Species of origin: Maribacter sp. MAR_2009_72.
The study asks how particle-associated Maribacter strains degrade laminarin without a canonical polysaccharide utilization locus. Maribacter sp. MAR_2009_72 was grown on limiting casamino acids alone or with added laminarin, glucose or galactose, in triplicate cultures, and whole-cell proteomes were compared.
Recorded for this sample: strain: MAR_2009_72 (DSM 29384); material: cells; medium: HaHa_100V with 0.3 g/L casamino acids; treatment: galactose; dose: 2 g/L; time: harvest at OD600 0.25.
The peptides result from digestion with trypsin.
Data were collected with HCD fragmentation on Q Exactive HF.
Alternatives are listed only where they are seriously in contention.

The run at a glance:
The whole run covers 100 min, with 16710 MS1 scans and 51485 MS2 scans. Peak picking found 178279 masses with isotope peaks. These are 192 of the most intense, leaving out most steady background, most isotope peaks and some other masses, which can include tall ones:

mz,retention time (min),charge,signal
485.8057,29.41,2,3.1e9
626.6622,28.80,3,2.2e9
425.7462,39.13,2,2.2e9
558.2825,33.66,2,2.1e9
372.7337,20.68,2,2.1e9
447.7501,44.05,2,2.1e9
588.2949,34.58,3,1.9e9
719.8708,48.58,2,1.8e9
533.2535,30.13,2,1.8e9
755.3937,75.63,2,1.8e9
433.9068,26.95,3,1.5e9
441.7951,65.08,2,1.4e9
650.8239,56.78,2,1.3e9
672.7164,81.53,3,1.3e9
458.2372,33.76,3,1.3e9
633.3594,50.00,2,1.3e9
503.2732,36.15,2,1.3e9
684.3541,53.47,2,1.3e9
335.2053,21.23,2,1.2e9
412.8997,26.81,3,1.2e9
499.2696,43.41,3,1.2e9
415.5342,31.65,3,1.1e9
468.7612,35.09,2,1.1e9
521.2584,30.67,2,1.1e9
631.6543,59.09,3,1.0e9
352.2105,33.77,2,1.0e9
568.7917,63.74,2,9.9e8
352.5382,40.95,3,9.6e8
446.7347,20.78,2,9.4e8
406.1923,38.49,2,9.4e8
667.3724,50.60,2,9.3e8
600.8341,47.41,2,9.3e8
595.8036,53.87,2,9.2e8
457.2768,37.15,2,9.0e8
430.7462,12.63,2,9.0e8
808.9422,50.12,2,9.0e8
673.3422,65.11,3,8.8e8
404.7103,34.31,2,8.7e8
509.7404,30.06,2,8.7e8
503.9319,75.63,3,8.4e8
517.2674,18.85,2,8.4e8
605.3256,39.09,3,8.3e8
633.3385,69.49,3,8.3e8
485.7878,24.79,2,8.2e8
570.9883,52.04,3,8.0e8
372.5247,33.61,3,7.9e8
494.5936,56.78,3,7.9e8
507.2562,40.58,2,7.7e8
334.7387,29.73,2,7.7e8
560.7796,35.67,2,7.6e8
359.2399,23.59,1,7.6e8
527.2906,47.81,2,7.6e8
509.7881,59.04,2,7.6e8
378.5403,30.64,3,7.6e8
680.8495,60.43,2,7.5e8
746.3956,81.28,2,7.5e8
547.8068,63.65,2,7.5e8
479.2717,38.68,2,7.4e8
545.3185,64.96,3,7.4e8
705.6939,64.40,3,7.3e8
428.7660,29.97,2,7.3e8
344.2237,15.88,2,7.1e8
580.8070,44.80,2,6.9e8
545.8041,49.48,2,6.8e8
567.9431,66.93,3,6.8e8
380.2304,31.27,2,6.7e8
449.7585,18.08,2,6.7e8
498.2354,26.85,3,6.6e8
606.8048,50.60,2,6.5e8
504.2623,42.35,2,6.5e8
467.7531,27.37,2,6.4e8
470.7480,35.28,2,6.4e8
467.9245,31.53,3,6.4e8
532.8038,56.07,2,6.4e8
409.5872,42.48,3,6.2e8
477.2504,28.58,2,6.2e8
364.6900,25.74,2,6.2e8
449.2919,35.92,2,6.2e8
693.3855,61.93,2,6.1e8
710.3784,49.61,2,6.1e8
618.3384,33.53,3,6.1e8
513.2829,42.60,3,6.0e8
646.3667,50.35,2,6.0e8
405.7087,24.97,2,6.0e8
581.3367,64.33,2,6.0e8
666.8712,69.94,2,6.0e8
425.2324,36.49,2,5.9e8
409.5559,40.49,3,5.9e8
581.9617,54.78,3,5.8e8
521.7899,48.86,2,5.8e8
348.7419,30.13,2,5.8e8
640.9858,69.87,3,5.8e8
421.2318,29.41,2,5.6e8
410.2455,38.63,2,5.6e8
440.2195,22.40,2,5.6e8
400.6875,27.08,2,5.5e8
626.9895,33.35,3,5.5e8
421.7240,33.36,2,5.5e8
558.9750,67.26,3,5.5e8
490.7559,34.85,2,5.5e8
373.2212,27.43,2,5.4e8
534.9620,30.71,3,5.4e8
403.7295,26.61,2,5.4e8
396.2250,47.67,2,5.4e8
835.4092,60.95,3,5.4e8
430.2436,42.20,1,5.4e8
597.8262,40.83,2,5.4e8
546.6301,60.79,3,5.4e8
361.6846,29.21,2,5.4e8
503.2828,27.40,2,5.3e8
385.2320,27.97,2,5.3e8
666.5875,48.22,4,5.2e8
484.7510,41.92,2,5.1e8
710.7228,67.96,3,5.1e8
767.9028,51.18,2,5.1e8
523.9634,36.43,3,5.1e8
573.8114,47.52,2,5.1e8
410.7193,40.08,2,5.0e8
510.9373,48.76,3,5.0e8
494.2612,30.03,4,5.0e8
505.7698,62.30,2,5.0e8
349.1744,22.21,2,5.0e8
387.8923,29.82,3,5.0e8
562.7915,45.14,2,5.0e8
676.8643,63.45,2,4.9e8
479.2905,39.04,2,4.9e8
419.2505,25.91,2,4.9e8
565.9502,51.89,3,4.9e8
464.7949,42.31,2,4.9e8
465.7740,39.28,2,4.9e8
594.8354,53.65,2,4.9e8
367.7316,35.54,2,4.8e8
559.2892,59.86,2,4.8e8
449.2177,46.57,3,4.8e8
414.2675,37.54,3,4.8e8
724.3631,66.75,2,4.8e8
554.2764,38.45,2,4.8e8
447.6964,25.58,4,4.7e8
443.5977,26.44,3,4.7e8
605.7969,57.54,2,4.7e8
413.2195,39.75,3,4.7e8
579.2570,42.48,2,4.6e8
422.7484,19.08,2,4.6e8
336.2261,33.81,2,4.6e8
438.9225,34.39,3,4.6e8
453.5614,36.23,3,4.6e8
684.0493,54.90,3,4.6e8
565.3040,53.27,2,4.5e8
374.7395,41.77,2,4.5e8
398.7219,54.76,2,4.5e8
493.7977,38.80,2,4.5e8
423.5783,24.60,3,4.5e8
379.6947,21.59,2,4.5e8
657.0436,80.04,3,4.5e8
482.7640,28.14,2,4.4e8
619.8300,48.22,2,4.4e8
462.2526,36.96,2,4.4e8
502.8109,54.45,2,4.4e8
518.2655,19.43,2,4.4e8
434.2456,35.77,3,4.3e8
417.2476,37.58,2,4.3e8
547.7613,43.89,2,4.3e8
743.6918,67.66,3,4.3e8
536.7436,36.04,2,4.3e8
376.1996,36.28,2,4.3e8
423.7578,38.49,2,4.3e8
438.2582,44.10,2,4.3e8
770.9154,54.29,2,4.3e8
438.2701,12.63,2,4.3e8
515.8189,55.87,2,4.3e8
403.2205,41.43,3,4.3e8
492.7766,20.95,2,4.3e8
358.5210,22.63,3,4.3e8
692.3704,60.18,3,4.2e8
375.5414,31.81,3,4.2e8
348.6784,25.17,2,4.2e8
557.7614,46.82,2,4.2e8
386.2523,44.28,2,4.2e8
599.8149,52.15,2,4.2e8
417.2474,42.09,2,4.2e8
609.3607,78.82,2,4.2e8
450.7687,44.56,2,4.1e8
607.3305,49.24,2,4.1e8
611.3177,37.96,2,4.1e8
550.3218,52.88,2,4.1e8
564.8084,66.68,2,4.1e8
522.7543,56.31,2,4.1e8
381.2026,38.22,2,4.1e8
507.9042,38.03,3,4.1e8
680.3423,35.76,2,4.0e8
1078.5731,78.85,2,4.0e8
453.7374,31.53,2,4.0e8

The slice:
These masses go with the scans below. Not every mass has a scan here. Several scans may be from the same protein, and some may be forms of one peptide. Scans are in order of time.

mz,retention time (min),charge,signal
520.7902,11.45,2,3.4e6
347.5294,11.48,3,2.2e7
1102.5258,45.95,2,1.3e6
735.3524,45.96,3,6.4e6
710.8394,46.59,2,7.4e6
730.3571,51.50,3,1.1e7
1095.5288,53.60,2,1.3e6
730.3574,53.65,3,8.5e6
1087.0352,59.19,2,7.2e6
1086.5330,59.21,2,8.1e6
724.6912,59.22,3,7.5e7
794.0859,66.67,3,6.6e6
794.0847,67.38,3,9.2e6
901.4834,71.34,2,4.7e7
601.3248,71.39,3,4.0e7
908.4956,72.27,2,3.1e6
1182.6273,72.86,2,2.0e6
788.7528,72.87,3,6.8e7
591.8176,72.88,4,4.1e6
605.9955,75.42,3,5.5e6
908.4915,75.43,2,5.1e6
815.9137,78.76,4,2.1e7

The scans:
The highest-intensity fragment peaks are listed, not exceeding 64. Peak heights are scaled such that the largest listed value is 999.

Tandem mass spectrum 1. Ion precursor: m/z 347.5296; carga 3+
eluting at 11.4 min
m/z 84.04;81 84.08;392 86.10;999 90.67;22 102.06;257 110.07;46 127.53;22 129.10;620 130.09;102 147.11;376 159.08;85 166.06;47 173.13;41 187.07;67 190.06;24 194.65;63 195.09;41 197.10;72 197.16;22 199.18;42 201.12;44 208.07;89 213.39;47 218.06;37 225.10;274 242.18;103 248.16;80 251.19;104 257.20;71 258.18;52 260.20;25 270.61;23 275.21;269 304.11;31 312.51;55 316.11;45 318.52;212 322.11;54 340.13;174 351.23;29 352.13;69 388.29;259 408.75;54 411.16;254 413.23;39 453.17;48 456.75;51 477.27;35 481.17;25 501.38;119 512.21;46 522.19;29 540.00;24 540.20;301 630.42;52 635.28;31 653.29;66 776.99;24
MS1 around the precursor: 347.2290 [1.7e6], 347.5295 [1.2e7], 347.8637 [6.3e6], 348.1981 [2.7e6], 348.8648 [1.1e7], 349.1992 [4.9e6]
Ion assignments: y_1 147.11 | y_2 275.21 | y_3 388.29 | y_3++ 194.65 | y_4 501.38 | y_4++ 251.19 | y_5 630.42 | y_6++ 351.23 | y_7++ 408.75 | y_8++ 477.27 | y_8+++ 318.52 | b_2 225.10 | b_3 340.13 | b_4 411.16 | b_5 540.20 | b_5++ 270.61 | b_6 653.29 | y_1-H2O 129.10 | y_1-NH3 130.09 | y_2-H2O 257.20 | y_2-NH3 258.18 | b_3-H2O 322.11 | b_5-H2O 522.19 | b_6-H2O 635.28 | a_2 197.10 | a_5 512.21 | int(DA-CO) 159.08 | int(DA) 187.07 | int(IK) 242.18 | int(DAE) 316.11 | int(HDAE) 453.17 | imm E-H2O 84.04 | imm K-NH3 84.08 | imm L/I 86.10 | imm E 102.06 | imm H 110.07
Candidate peptides:
1. SHDAELIKK [99%]

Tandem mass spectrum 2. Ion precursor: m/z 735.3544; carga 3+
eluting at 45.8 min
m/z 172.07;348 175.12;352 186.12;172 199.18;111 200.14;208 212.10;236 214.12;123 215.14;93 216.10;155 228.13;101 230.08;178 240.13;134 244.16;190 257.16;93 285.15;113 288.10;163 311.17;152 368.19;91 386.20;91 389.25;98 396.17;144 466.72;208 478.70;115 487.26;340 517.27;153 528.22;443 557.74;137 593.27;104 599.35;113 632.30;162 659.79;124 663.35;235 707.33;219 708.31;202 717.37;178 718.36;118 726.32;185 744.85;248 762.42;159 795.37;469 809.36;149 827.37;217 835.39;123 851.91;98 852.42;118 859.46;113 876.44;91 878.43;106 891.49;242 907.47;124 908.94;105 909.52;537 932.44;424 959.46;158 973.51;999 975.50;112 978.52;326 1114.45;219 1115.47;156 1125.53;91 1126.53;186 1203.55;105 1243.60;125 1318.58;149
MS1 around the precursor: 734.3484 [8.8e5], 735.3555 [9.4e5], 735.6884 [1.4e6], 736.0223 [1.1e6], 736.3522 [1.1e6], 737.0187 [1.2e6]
Ion assignments: y_6 663.35 | y_7 762.42 | y_9 973.51 | y_9++ 487.26 | b_5 528.22 | b_7 726.32 | b_8 827.37 | y_2-H2O 257.16 | y_6-CH4SO 599.35 | y_9-CH4SO 909.52 | b_7-H2O 708.31 | b_8-H2O 809.36 | b_9-H2O++ 478.70 | b_11-H2O++ 557.74 | int(VPN) 311.17 | int(PNVG) 368.19
Candidate peptides:
1. HGAFDPTTM[Oxidation]GTVPNVGLM[Oxidation]AQK [90%]

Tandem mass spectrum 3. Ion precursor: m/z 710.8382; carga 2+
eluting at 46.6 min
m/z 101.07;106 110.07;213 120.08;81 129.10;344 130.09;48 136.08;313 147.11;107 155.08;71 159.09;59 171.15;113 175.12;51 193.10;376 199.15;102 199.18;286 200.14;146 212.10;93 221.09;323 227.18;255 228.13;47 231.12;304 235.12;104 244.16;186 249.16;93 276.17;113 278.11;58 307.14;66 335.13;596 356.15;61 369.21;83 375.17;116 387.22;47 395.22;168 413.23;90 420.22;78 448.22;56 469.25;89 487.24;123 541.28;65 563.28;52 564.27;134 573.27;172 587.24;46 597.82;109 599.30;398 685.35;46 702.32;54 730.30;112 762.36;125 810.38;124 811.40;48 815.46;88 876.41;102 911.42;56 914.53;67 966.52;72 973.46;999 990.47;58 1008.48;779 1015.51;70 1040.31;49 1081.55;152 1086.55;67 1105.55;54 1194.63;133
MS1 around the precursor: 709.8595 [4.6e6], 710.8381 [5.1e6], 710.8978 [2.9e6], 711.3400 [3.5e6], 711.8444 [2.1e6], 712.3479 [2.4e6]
Ion assignments: y_1 147.11 | y_2 244.16 | y_3 387.22 | y_5 599.30 | y_6 762.36 | y_7 876.41 | y_8 973.46 | y_8++ 487.24 | y_9 1086.55 | b_2 221.09 | b_3 335.13 | b_4 448.22 | y_1-H2O 129.10 | y_1-NH3 130.09 | y_3-H2O 369.21 | a_2 193.10 | a_3 307.14 | a_4 420.22 | int(NL-CO) 200.14 | int(PN) 212.10 | int(NL) 228.13 | int(YN) 278.11 | int(PDE[Methyl]) 356.15 | int(PNY) 375.17 | int(PNYPD) 587.24 | int(PNYPDE[Methyl]) 730.30 | imm Y 136.08
Candidate peptides:
1. GYNLPNYPDE[Methyl]PK [65%]
2. GYNIPNYPDE[Methyl]PK [25%]
These differ only by I and L, which have the same mass.

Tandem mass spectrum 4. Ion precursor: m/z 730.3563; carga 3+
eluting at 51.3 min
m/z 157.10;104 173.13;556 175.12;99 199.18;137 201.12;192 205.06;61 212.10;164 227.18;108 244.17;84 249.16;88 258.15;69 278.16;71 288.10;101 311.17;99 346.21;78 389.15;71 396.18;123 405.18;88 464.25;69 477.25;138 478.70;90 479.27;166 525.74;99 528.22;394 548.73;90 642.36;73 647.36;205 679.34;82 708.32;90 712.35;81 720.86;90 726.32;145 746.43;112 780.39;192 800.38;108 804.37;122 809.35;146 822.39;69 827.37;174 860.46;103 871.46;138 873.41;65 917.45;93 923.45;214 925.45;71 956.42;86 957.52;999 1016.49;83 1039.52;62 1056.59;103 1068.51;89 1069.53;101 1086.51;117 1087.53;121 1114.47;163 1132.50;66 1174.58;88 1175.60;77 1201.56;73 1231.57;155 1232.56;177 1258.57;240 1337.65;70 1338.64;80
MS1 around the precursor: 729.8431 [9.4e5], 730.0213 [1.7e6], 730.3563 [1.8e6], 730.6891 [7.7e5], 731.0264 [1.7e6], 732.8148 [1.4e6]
Ion assignments: y_3 346.21 | y_4 477.25 | y_6 647.36 | y_7 746.43 | y_8 860.46 | y_9 957.52 | y_9++ 479.27 | y_10 1056.59 | b_5 528.22 | b_7 726.32 | b_8 827.37 | y_2-NH3 258.15 | b_7-H2O 708.32 | b_8-H2O 809.35 | b_8-H2O++ 405.18 | b_9-H2O++ 478.70 | b_11-H2O 1114.47 | int(VPN) 311.17
Candidate peptides:
1. HGAFDPTTM[Oxidation]GTVPNVGLMAQK with an M+1 precursor [99%]

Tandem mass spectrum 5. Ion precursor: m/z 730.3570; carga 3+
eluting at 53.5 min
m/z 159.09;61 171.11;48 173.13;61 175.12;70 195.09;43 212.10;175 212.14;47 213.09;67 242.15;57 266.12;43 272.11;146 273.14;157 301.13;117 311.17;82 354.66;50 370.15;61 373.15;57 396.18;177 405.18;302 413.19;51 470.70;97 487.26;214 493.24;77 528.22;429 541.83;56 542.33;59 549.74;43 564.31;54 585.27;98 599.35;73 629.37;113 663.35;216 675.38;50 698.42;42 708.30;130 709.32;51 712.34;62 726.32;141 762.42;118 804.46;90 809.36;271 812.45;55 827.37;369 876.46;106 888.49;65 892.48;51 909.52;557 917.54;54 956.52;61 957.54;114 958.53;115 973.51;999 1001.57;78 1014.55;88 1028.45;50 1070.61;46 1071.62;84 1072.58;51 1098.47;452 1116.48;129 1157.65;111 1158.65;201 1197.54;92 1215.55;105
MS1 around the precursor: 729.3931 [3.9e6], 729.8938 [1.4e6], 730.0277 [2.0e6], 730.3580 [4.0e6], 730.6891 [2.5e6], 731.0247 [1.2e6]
Ion assignments: y_4 493.24 | y_6 663.35 | y_7 762.42 | y_8 876.46 | y_9 973.51 | y_9++ 487.26 | y_10 1072.58 | b_2 195.09 | b_3 266.12 | b_4 413.19 | b_5 528.22 | b_7 726.32 | b_8 827.37 | b_11 1116.48 | b_12 1215.55 | y_5-CH4SO 542.33 | y_6-CH4SO 599.35 | y_7-CH4SO 698.42 | y_9-CH4SO 909.52 | b_7-H2O++ 354.66 | b_8-H2O 809.36 | b_8-H2O++ 405.18 | b_9-H2O++ 470.70 | b_11-H2O 1098.47 | b_11-H2O++ 549.74 | b_12-H2O 1197.54 | int(GL) 171.11 | int(PN) 212.10 | int(DP) 213.09 | int(VPN) 311.17
Candidate peptides:
1. HGAFDPTTMGTVPNVGLM[Oxidation]AQK with an M+1 precursor [99%]

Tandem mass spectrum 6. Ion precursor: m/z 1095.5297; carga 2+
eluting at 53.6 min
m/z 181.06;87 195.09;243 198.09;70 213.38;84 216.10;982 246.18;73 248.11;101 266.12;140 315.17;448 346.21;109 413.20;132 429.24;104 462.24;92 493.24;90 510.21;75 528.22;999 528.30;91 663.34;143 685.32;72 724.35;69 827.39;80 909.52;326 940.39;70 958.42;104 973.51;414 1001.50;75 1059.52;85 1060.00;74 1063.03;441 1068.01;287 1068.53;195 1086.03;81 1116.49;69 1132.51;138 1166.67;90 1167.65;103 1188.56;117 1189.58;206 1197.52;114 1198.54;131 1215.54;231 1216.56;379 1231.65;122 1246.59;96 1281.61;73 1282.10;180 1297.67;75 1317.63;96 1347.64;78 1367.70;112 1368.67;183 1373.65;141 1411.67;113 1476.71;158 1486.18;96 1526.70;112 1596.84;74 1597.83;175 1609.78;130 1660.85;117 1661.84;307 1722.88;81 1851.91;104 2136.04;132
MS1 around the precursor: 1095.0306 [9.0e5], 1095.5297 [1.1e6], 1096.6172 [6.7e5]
Ion assignments: y_3 346.21 | y_4 493.24 | y_6 663.34 | y_9 973.51 | y_16 1660.85 | b_2 195.09 | b_3 266.12 | b_4 413.20 | b_5 528.22 | b_9 958.42 | b_11 1116.49 | b_12 1215.54 | y_4-CH4SO 429.24 | y_9-CH4SO 909.52 | y_16-CH4SO 1596.84 | b_3-H2O 248.11 | b_5-H2O 510.21 | b_9-H2O 940.39 | b_12-H2O 1197.52 | parent-NH3++ 1086.03 | y_16-CH4SO iso1 1597.83 | y_16 iso1 1661.84
Candidate peptides:
1. HGAFDPTTMGTVPNVGLM[Oxidation]AQK with an M+2 precursor [95%]

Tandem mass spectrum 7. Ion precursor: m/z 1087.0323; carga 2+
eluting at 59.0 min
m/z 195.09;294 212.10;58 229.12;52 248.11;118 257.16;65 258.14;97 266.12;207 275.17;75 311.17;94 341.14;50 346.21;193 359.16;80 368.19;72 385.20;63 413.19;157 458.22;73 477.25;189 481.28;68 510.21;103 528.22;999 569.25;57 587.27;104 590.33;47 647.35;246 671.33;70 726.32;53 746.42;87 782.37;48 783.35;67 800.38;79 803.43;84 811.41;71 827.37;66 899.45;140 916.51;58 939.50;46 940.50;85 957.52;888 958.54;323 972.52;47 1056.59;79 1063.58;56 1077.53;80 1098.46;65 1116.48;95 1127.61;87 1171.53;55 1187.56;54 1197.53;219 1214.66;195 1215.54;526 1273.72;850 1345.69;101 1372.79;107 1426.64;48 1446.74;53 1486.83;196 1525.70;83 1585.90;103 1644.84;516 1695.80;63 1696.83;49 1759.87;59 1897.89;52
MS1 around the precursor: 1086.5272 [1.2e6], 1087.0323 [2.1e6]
Ion assignments: y_2 275.17 | y_3 346.21 | y_4 477.25 | y_5 590.33 | y_6 647.35 | y_7 746.42 | y_9 957.52 | y_10 1056.59 | y_12 1214.66 | y_13 1345.69 | y_14 1446.74 | y_16 1644.84 | y_17 1759.87 | b_2 195.09 | b_3 266.12 | b_4 413.19 | b_5 528.22 | b_7 726.32 | b_8 827.37 | b_11 1116.48 | b_12 1215.54 | b_14 1426.64 | b_15 1525.70 | b_17 1695.80 | b_19 1897.89 | y_2-H2O 257.16 | y_2-NH3 258.14 | y_9-NH3 940.50 | b_3-H2O 248.11 | b_5-H2O 510.21 | b_11-H2O 1098.46 | b_12-H2O 1197.53 | b_16-NH3++ 783.35 | a_4 385.20 | a_12 1187.56 | parent-H2O++ 1077.53 | int(PN) 212.10 | int(VPN) 311.17 | int(PNVG) 368.19 | int(PNVGL) 481.28
Candidate peptides:
1. HGAFDPTTMGTVPNVGLMAQK with an M+1 precursor [99%]

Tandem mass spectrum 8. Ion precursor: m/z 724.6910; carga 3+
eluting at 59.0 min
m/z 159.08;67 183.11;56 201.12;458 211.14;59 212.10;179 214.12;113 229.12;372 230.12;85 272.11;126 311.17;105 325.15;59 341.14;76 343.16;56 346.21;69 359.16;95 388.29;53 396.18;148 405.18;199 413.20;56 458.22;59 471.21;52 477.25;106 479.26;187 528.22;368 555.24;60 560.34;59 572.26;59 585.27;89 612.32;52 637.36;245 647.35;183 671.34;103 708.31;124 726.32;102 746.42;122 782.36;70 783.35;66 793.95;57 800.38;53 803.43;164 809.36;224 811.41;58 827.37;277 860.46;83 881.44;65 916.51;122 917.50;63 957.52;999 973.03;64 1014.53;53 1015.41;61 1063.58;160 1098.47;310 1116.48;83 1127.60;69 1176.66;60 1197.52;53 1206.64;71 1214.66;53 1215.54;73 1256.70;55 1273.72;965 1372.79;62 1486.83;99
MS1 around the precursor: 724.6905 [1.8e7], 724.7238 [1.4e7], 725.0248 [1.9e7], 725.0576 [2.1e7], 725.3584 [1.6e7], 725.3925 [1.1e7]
Compared with scan 2, the neutral mass is about 31.99 Da lighter. Recurring here: that scan's b_5, b_7 and b_8.
Ion assignments: y_3 346.21 | y_4 477.25 | y_6 647.35 | y_7 746.42 | y_8 860.46 | y_9 957.52 | y_9++ 479.26 | y_12 1214.66 | b_4 413.20 | b_5 528.22 | b_7 726.32 | b_8 827.37 | b_11 1116.48 | b_12 1215.54 | b_7-H2O 708.31 | b_8-H2O 809.36 | b_8-H2O++ 405.18 | b_11-H2O 1098.47 | b_12-H2O 1197.52 | b_16-NH3++ 783.35 | int(GT) 159.08 | int(TV-H2O) 183.11 | int(TV) 201.12 | int(PN) 212.10 | int(NV) 214.12 | int(VPN) 311.17 | int(PNVGLM) 612.32
Candidate peptides:
1. HGAFDPTTMGTVPNVGLMAQK [99%]
Looks chimeric with: VETGAEVNVPLFINEGDKIK/3 at m/z 724.72, with b_2 229.12 | y_3 388.29 | b_5 458.22 | y_5 560.34 | b_8 800.38 | y_7 803.43 | y_8 916.51 | y_9 1063.58 | y_10 1176.66 | y_11 1273.72 | y_12 1372.79 | y_13 1486.83

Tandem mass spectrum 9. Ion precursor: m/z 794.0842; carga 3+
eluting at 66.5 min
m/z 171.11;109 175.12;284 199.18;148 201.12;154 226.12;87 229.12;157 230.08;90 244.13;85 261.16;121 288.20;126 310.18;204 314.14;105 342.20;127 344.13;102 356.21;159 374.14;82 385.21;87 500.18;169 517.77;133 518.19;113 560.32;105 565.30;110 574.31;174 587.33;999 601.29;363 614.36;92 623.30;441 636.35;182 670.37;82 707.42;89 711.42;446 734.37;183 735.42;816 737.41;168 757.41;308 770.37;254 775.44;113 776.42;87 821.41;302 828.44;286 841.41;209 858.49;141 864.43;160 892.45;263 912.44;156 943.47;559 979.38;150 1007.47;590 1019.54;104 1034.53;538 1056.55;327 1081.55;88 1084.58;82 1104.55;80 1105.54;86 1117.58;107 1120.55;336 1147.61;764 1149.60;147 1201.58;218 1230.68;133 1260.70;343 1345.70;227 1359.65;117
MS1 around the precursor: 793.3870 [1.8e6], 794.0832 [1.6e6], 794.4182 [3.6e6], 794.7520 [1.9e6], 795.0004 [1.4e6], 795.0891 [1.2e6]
Ion assignments: y_1 175.12 | y_2 288.20 | y_5 587.33 | y_6 734.37 | y_7 821.41 | y_8 892.45 | y_9 1007.47 | y_10 1120.55 | b_2 171.11 | b_6 636.35 | b_7 735.42 | b_10 1034.53 | b_10++ 517.77 | b_11 1147.61 | b_11++ 574.31 | b_12 1260.70 | y_6-CH4SO 670.37 | y_7-CH4SO 757.41 | y_8-CH4SO 828.44 | y_9-CH4SO 943.47 | y_10-CH4SO 1056.55 | b_11-H2O++ 565.30 | a_7 707.42 | int(DI-CO) 201.12 | int(DI) 229.12 | int(DII) 342.20
Candidate peptides:
1. GITNLHVPSDIIIDASM[Oxidation]PAMIR [99%]

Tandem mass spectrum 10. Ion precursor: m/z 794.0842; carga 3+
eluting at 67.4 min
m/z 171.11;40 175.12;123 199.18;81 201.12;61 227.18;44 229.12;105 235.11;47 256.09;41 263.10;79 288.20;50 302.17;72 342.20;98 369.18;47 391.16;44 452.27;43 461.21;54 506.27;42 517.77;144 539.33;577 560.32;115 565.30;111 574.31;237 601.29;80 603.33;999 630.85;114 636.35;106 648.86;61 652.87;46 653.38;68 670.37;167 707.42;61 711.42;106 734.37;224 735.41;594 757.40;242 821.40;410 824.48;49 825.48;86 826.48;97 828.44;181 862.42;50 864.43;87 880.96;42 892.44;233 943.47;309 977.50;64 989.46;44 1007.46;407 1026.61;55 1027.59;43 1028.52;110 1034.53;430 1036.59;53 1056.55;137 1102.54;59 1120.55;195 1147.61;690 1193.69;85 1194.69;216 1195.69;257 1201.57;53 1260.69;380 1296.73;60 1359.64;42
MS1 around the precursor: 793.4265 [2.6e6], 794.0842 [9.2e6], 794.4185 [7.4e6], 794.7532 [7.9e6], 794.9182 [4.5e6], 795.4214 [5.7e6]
The same precursor as scan 9. A modification may sit on another residue here, which would move the fragments between the two sites. Recurring here: scan 9's b_12, y_1, y_2, y_6, y_7, y_8, y_9 and y_10.
Ion assignments: y_1 175.12 | y_2 288.20 | y_4 506.27 | y_5 603.33 | y_5++ 302.17 | y_6 734.37 | y_7 821.40 | y_8 892.44 | y_9 1007.46 | y_10 1120.55 | b_2 171.11 | b_6 636.35 | b_7 735.41 | b_10 1034.53 | b_10++ 517.77 | b_11 1147.61 | b_11++ 574.31 | b_12 1260.69 | b_12++ 630.85 | y_5-CH4SO 539.33 | y_6-CH4SO 670.37 | y_7-CH4SO 757.40 | y_8-CH4SO 828.44 | y_9-CH4SO 943.47 | y_10-CH4SO 1056.55 | y_10-H2O 1102.54 | b_4-NH3 369.18 | b_11-H2O++ 565.30 | a_7 707.42 | int(II-CO) 199.18 | int(DI-CO) 201.12 | int(II) 227.18 | int(DI) 229.12 | int(DII) 342.20
Candidate peptides:
1. GITNLHVPSDIIIDASMPAM[Oxidation]IR [99%]

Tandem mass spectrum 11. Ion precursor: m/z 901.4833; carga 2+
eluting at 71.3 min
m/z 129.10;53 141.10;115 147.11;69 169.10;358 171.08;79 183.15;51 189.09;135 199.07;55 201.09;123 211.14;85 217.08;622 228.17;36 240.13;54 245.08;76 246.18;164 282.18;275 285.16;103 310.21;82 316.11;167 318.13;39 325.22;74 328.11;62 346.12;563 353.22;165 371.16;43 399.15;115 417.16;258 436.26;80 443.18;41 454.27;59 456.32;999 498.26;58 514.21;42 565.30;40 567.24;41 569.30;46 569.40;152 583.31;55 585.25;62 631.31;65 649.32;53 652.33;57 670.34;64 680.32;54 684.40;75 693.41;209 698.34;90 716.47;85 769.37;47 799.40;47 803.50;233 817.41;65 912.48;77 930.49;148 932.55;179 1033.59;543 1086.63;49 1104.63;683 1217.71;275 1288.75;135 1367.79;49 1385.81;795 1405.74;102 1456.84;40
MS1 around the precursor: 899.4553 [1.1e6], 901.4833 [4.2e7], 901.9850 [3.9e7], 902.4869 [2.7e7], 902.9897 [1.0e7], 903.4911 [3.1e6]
Ion assignments: y_1 147.11 | y_2 246.18 | y_4 456.32 | y_5 569.40 | y_6 716.47 | y_7 803.50 | y_8 932.55 | y_9 1033.59 | y_10 1104.63 | y_11 1217.71 | y_12 1288.75 | y_13 1385.81 | y_13++ 693.41 | y_14 1456.84 | b_2 217.08 | b_3 346.12 | b_4 417.16 | b_5 514.21 | b_6 585.25 | b_7 698.34 | b_8 769.37 | y_1-H2O 129.10 | y_2-H2O 228.17 | y_10-H2O 1086.63 | y_13-H2O 1367.79 | y_13-H2O++ 684.40 | b_2-H2O 199.07 | b_3-H2O 328.11 | b_4-H2O 399.15 | b_6-H2O 567.24 | b_7-H2O 680.32 | a_2 189.09 | a_3 318.13 | a_7 670.34 | int(AP-CO) 141.10 | int(AP) 169.10 | int(LP-CO) 183.15 | int(EA) 201.09 | int(LP) 211.14 | int(APA) 240.13 | int(DE) 245.08 | int(PAL) 282.18 | int(PIV) 310.21 | int(DEA) 316.11 | int(APAL) 353.22 | int(PALAT) 454.27 | int(PALATE) 583.31
Candidate peptides:
1. TDEAPALATESFLPIVK [99%]

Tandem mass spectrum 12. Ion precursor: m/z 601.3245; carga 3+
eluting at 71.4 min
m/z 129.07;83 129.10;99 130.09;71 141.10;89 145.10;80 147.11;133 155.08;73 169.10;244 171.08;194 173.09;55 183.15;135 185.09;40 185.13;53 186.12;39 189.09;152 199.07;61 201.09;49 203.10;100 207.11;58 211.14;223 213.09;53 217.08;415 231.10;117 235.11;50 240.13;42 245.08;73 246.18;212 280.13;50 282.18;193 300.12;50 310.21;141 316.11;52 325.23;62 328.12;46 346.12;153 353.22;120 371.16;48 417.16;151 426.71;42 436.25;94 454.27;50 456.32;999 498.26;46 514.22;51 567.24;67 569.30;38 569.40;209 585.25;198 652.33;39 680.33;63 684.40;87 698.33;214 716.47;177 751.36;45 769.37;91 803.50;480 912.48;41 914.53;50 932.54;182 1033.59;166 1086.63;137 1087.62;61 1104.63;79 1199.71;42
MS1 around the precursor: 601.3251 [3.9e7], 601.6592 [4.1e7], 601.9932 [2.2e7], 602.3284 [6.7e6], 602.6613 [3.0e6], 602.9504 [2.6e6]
Same neutral mass as scan 11, in a different charge state and at about the same time. Recurring here: scan 11's y_2, y_4, y_5, y_6, y_7, y_8, y_9 and y_10.
Ion assignments: y_1 147.11 | y_2 246.18 | y_4 456.32 | y_5 569.40 | y_6 716.47 | y_7 803.50 | y_8 932.54 | y_9 1033.59 | y_10 1104.63 | b_2 217.08 | b_3 346.12 | b_4 417.16 | b_5 514.22 | b_6 585.25 | b_7 698.33 | b_8 769.37 | y_1-H2O 129.10 | y_1-NH3 130.09 | y_8-H2O 914.53 | y_10-H2O 1086.63 | y_11-H2O 1199.71 | y_13-H2O++ 684.40 | b_2-H2O 199.07 | b_3-H2O 328.12 | b_6-H2O 567.24 | b_7-H2O 680.33 | b_8-H2O 751.36 | a_2 189.09 | int(AP-CO) 141.10 | int(AT-CO) 145.10 | int(AT-H2O) 155.08 | int(AP) 169.10 | int(AT) 173.09 | int(LP-CO) 183.15 | int(AL) 185.13 | int(EA) 201.09 | int(TE-CO) 203.10 | int(SF-CO) 207.11 | int(LP) 211.14 | int(TE-H2O) 213.09 | int(TE) 231.10 | int(SF) 235.11 | int(APA) 240.13 | int(DE) 245.08 | int(PAL) 282.18 | int(PIV) 310.21 | int(DEA) 316.11 | int(APAL) 353.22 | int(PALAT) 454.27
Candidate peptides:
1. TDEAPALATESFLPIVK [99%]

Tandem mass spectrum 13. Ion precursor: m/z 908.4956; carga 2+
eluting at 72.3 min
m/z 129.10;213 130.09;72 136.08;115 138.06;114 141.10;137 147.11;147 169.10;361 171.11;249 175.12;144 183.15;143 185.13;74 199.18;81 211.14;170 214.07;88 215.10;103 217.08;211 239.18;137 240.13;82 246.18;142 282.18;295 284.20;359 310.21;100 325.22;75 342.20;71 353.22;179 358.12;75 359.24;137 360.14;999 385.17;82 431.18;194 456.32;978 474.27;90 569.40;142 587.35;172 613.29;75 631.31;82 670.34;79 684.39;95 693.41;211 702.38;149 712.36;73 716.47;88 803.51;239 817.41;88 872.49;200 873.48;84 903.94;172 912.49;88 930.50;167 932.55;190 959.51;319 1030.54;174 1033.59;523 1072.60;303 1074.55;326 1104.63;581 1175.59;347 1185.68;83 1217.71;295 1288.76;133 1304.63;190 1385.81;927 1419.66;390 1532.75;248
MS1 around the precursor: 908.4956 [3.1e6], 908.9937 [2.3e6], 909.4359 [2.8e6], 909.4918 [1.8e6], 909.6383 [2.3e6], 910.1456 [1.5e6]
Compared with scan 11, the neutral mass is about 14.02 Da heavier. Recurring here: scan 11's y_7, y_8, y_9, y_10, y_11, y_12, y_13 and y_13++. Moved by the same mass: scan 11's b_3 to 360.14, b_4 to 431.18, b_7 to 712.36.
Ion assignments: y_1 147.11 | y_2 246.18 | y_4 456.32 | y_5 569.40 | y_6 716.47 | y_7 803.51 | y_8 932.55 | y_9 1033.59 | y_10 1104.63 | y_11 1217.71 | y_12 1288.76 | y_13 1385.81 | y_13++ 693.41 | b_2 217.08 | b_3 360.14 | b_4 431.18 | b_7 712.36 | y_1-H2O 129.10 | y_1-NH3 130.09 | int(AP-CO) 141.10 | int(AP) 169.10 | int(LP-CO) 183.15 | int(AL) 185.13 | int(LP) 211.14 | int(E[Methyl]A) 215.10 | int(APA) 240.13 | int(PAL) 282.18 | int(PIV) 310.21 | int(APAL) 353.22
Candidate peptides:
1. TDE[Methyl]APALATESFLPIVK [90%]

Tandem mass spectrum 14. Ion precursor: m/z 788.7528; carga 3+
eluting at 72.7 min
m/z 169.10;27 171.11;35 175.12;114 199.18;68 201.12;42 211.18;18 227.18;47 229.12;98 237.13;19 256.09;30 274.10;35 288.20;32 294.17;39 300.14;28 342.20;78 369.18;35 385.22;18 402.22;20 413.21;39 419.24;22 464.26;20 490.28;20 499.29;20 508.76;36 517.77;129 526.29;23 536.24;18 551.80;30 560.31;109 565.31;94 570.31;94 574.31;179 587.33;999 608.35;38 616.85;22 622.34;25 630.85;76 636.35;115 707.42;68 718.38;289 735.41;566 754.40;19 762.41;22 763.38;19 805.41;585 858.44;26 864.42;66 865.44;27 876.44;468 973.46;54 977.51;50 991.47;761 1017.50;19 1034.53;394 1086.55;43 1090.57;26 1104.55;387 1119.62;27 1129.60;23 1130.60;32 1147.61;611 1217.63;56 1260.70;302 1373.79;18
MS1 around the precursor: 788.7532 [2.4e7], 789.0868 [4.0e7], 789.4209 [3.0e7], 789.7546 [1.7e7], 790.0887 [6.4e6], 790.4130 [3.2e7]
Relative to scan 9, this peptide measures about 15.99 Da lighter. Recurring here: that scan's b_10, b_10++, b_11, b_11++, b_12, y_1, y_2 and y_5. Moved by the same mass: that scan's y_6 to 718.38, y_7 to 805.41, y_8 to 876.44, y_9 to 991.47, y_10 to 1104.55.
Ion assignments: y_1 175.12 | y_2 288.20 | y_3 419.24 | y_4 490.28 | y_5 587.33 | y_5++ 294.17 | y_6 718.38 | y_7 805.41 | y_8 876.44 | y_9 991.47 | y_10 1104.55 | y_11 1217.63 | b_2 171.11 | b_5 499.29 | b_6 636.35 | b_7 735.41 | b_10 1034.53 | b_10++ 517.77 | b_11 1147.61 | b_11++ 574.31 | b_12 1260.70 | b_12++ 630.85 | b_13 1373.79 | y_3-NH3 402.22 | y_4-NH3++ 237.13 | y_5-NH3 570.31 | y_8-H2O 858.44 | y_9-H2O 973.46 | y_10-H2O 1086.55 | b_4-NH3 369.18 | b_10-NH3 1017.50 | b_10-H2O++ 508.76 | b_11-H2O 1129.60 | b_11-H2O++ 565.31 | b_12-NH3++ 622.34 | a_6 608.35 | a_7 707.42 | a_11 1119.62 | int(PA) 169.10 | int(II-CO) 199.18 | int(DI-CO) 201.12 | int(II) 227.18 | int(DI) 229.12 | int(DAS-H2O) 256.09 | int(DAS) 274.10 | int(DII) 342.20 | int(NLHV) 464.26 | int(PSDII) 526.29 | b_11-H2O iso1 1130.60
Candidate peptides:
1. GITNLHVPSDIIIDASMPAMIR [99%]

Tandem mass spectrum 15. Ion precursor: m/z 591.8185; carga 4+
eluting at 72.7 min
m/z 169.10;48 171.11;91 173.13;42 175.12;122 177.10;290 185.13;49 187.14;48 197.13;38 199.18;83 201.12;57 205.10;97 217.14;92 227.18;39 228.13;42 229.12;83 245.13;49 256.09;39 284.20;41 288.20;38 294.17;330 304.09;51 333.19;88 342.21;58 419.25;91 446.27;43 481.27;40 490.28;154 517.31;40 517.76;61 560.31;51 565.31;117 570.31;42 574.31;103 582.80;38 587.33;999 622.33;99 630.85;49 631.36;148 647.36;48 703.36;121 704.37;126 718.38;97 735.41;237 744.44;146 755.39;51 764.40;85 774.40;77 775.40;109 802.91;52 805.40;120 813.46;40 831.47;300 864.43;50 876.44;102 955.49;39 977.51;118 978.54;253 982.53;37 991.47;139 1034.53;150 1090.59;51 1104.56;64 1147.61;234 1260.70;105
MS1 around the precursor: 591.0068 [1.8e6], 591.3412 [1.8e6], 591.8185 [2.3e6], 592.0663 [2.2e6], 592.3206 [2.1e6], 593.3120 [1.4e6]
The same neutral mass as scan 14, in a different charge state and at about the same time. Recurring here: that scan's y_4, y_5, y_5++, y_6, y_7, y_8, y_9 and y_10.
Ion assignments: y_1 175.12 | y_2 288.20 | y_3 419.25 | y_4 490.28 | y_5 587.33 | y_5++ 294.17 | y_6 718.38 | y_7 805.40 | y_8 876.44 | y_9 991.47 | y_10 1104.56 | b_2 171.11 | b_7 735.41 | b_10 1034.53 | b_10++ 517.76 | b_11 1147.61 | b_11++ 574.31 | b_12 1260.70 | b_12++ 630.85 | y_5-NH3 570.31 | b_5-H2O 481.27 | b_11-H2O++ 565.31 | b_12-NH3++ 622.33 | int(PA) 169.10 | int(VP) 197.13 | int(II-CO) 199.18 | int(DI-CO) 201.12 | int(MI-CO) 217.14 | int(II) 227.18 | int(NL) 228.13 | int(DI) 229.12 | int(MI) 245.13 | int(DII) 342.21
Candidate peptides:
1. GITNLHVPSDIIIDASMPAMIR [99%]

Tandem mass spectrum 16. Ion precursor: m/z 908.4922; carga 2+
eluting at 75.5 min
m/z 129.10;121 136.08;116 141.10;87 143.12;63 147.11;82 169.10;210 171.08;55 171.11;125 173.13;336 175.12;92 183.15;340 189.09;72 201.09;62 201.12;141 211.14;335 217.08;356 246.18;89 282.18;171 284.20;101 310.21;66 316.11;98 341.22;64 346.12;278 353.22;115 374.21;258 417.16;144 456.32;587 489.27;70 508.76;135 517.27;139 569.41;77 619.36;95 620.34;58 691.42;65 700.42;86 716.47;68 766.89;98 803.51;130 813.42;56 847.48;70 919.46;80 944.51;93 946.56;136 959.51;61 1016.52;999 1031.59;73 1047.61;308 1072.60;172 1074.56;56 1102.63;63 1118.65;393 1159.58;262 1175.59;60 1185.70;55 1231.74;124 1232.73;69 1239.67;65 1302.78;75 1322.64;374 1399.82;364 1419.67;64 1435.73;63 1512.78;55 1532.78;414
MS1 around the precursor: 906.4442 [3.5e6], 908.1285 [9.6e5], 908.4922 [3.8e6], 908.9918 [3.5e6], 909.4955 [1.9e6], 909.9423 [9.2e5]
The same precursor as scan 13, but 3 min later. A modification may sit on another residue here, which would move the fragments between the two sites. The peaks in common include that scan's b_2, y_1, y_2, y_4, y_5, y_6 and y_7.
Ion assignments: y_1 147.11 | y_2 246.18 | y_4 456.32 | y_5 569.41 | y_6 716.47 | y_7 803.51 | y_8 946.56 | y_9 1047.61 | y_10 1118.65 | y_11 1231.74 | y_12 1302.78 | y_13 1399.82 | y_13++ 700.42 | b_2 217.08 | b_3 346.12 | b_4 417.16 | y_1-H2O 129.10 | y_13-H2O++ 691.42 | a_2 189.09 | int(PAL) 282.18 | int(PIV) 310.21 | int(DEA) 316.11 | int(APAL) 353.22
Candidate peptides:
1. TDEAPALATE[Methyl]SFLPIVK [90%]

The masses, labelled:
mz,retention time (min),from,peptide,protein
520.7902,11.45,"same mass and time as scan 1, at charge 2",SHDAELIKK,Isocitrate dehydrogenase [NADP] (A0A1H4T7T3)
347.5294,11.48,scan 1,SHDAELIKK,Isocitrate dehydrogenase [NADP] (A0A1H4T7T3)
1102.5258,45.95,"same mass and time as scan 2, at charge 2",HGAFDPTTM[Oxidation]GTVPNVGLM[Oxidation]AQK,Isocitrate dehydrogenase [NADP] (A0A1H4T7T3)
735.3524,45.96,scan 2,HGAFDPTTM[Oxidation]GTVPNVGLM[Oxidation]AQK,Isocitrate dehydrogenase [NADP] (A0A1H4T7T3)
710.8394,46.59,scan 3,GYNLPNYPDE[Methyl]PK (I or L uncertain),Isocitrate dehydrogenase [NADP] (A0A1H4T7T3)
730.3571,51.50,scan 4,HGAFDPTTM[Oxidation]GTVPNVGLMAQK with an M+1 precursor,Isocitrate dehydrogenase [NADP] (A0A1H4T7T3)
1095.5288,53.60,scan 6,HGAFDPTTMGTVPNVGLM[Oxidation]AQK with an M+2 precursor,Isocitrate dehydrogenase [NADP] (A0A1H4T7T3)
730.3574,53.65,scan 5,HGAFDPTTMGTVPNVGLM[Oxidation]AQK with an M+1 precursor,Isocitrate dehydrogenase [NADP] (A0A1H4T7T3)
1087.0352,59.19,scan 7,HGAFDPTTMGTVPNVGLMAQK with an M+1 precursor,Isocitrate dehydrogenase [NADP] (A0A1H4T7T3)
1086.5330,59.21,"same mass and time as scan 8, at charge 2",HGAFDPTTMGTVPNVGLMAQK,Isocitrate dehydrogenase [NADP] (A0A1H4T7T3)
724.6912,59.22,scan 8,HGAFDPTTMGTVPNVGLMAQK,Isocitrate dehydrogenase [NADP] (A0A1H4T7T3)
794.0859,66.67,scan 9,GITNLHVPSDIIIDASM[Oxidation]PAMIR,Isocitrate dehydrogenase [NADP] (A0A1H4T7T3)
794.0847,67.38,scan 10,GITNLHVPSDIIIDASMPAM[Oxidation]IR,Isocitrate dehydrogenase [NADP] (A0A1H4T7T3)
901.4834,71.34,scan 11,TDEAPALATESFLPIVK,Isocitrate dehydrogenase [NADP] (A0A1H4T7T3)
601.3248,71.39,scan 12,TDEAPALATESFLPIVK,Isocitrate dehydrogenase [NADP] (A0A1H4T7T3)
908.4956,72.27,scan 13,TDE[Methyl]APALATESFLPIVK,Isocitrate dehydrogenase [NADP] (A0A1H4T7T3)
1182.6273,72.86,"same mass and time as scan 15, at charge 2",GITNLHVPSDIIIDASMPAMIR,Isocitrate dehydrogenase [NADP] (A0A1H4T7T3)
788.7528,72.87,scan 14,GITNLHVPSDIIIDASMPAMIR,Isocitrate dehydrogenase [NADP] (A0A1H4T7T3)
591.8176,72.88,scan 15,GITNLHVPSDIIIDASMPAMIR,Isocitrate dehydrogenase [NADP] (A0A1H4T7T3)
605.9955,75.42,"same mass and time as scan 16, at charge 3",TDEAPALATE[Methyl]SFLPIVK,Isocitrate dehydrogenase [NADP] (A0A1H4T7T3)
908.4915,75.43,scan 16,TDEAPALATE[Methyl]SFLPIVK,Isocitrate dehydrogenase [NADP] (A0A1H4T7T3)
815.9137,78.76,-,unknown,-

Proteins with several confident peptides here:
- Scans 1, 2, 3, 4, 5, 6, 7, 8, 9, 10, 11, 12, 13, 14, 15 and 16: 5 peptides of Isocitrate dehydrogenase [NADP] (SAMN05192540_3379, A0A1H4T7T3, Maribacter dokdonensis). These scans cover residues 9-25, 102-113, 334-355, 393-413 and 491-499 of its 738 residues.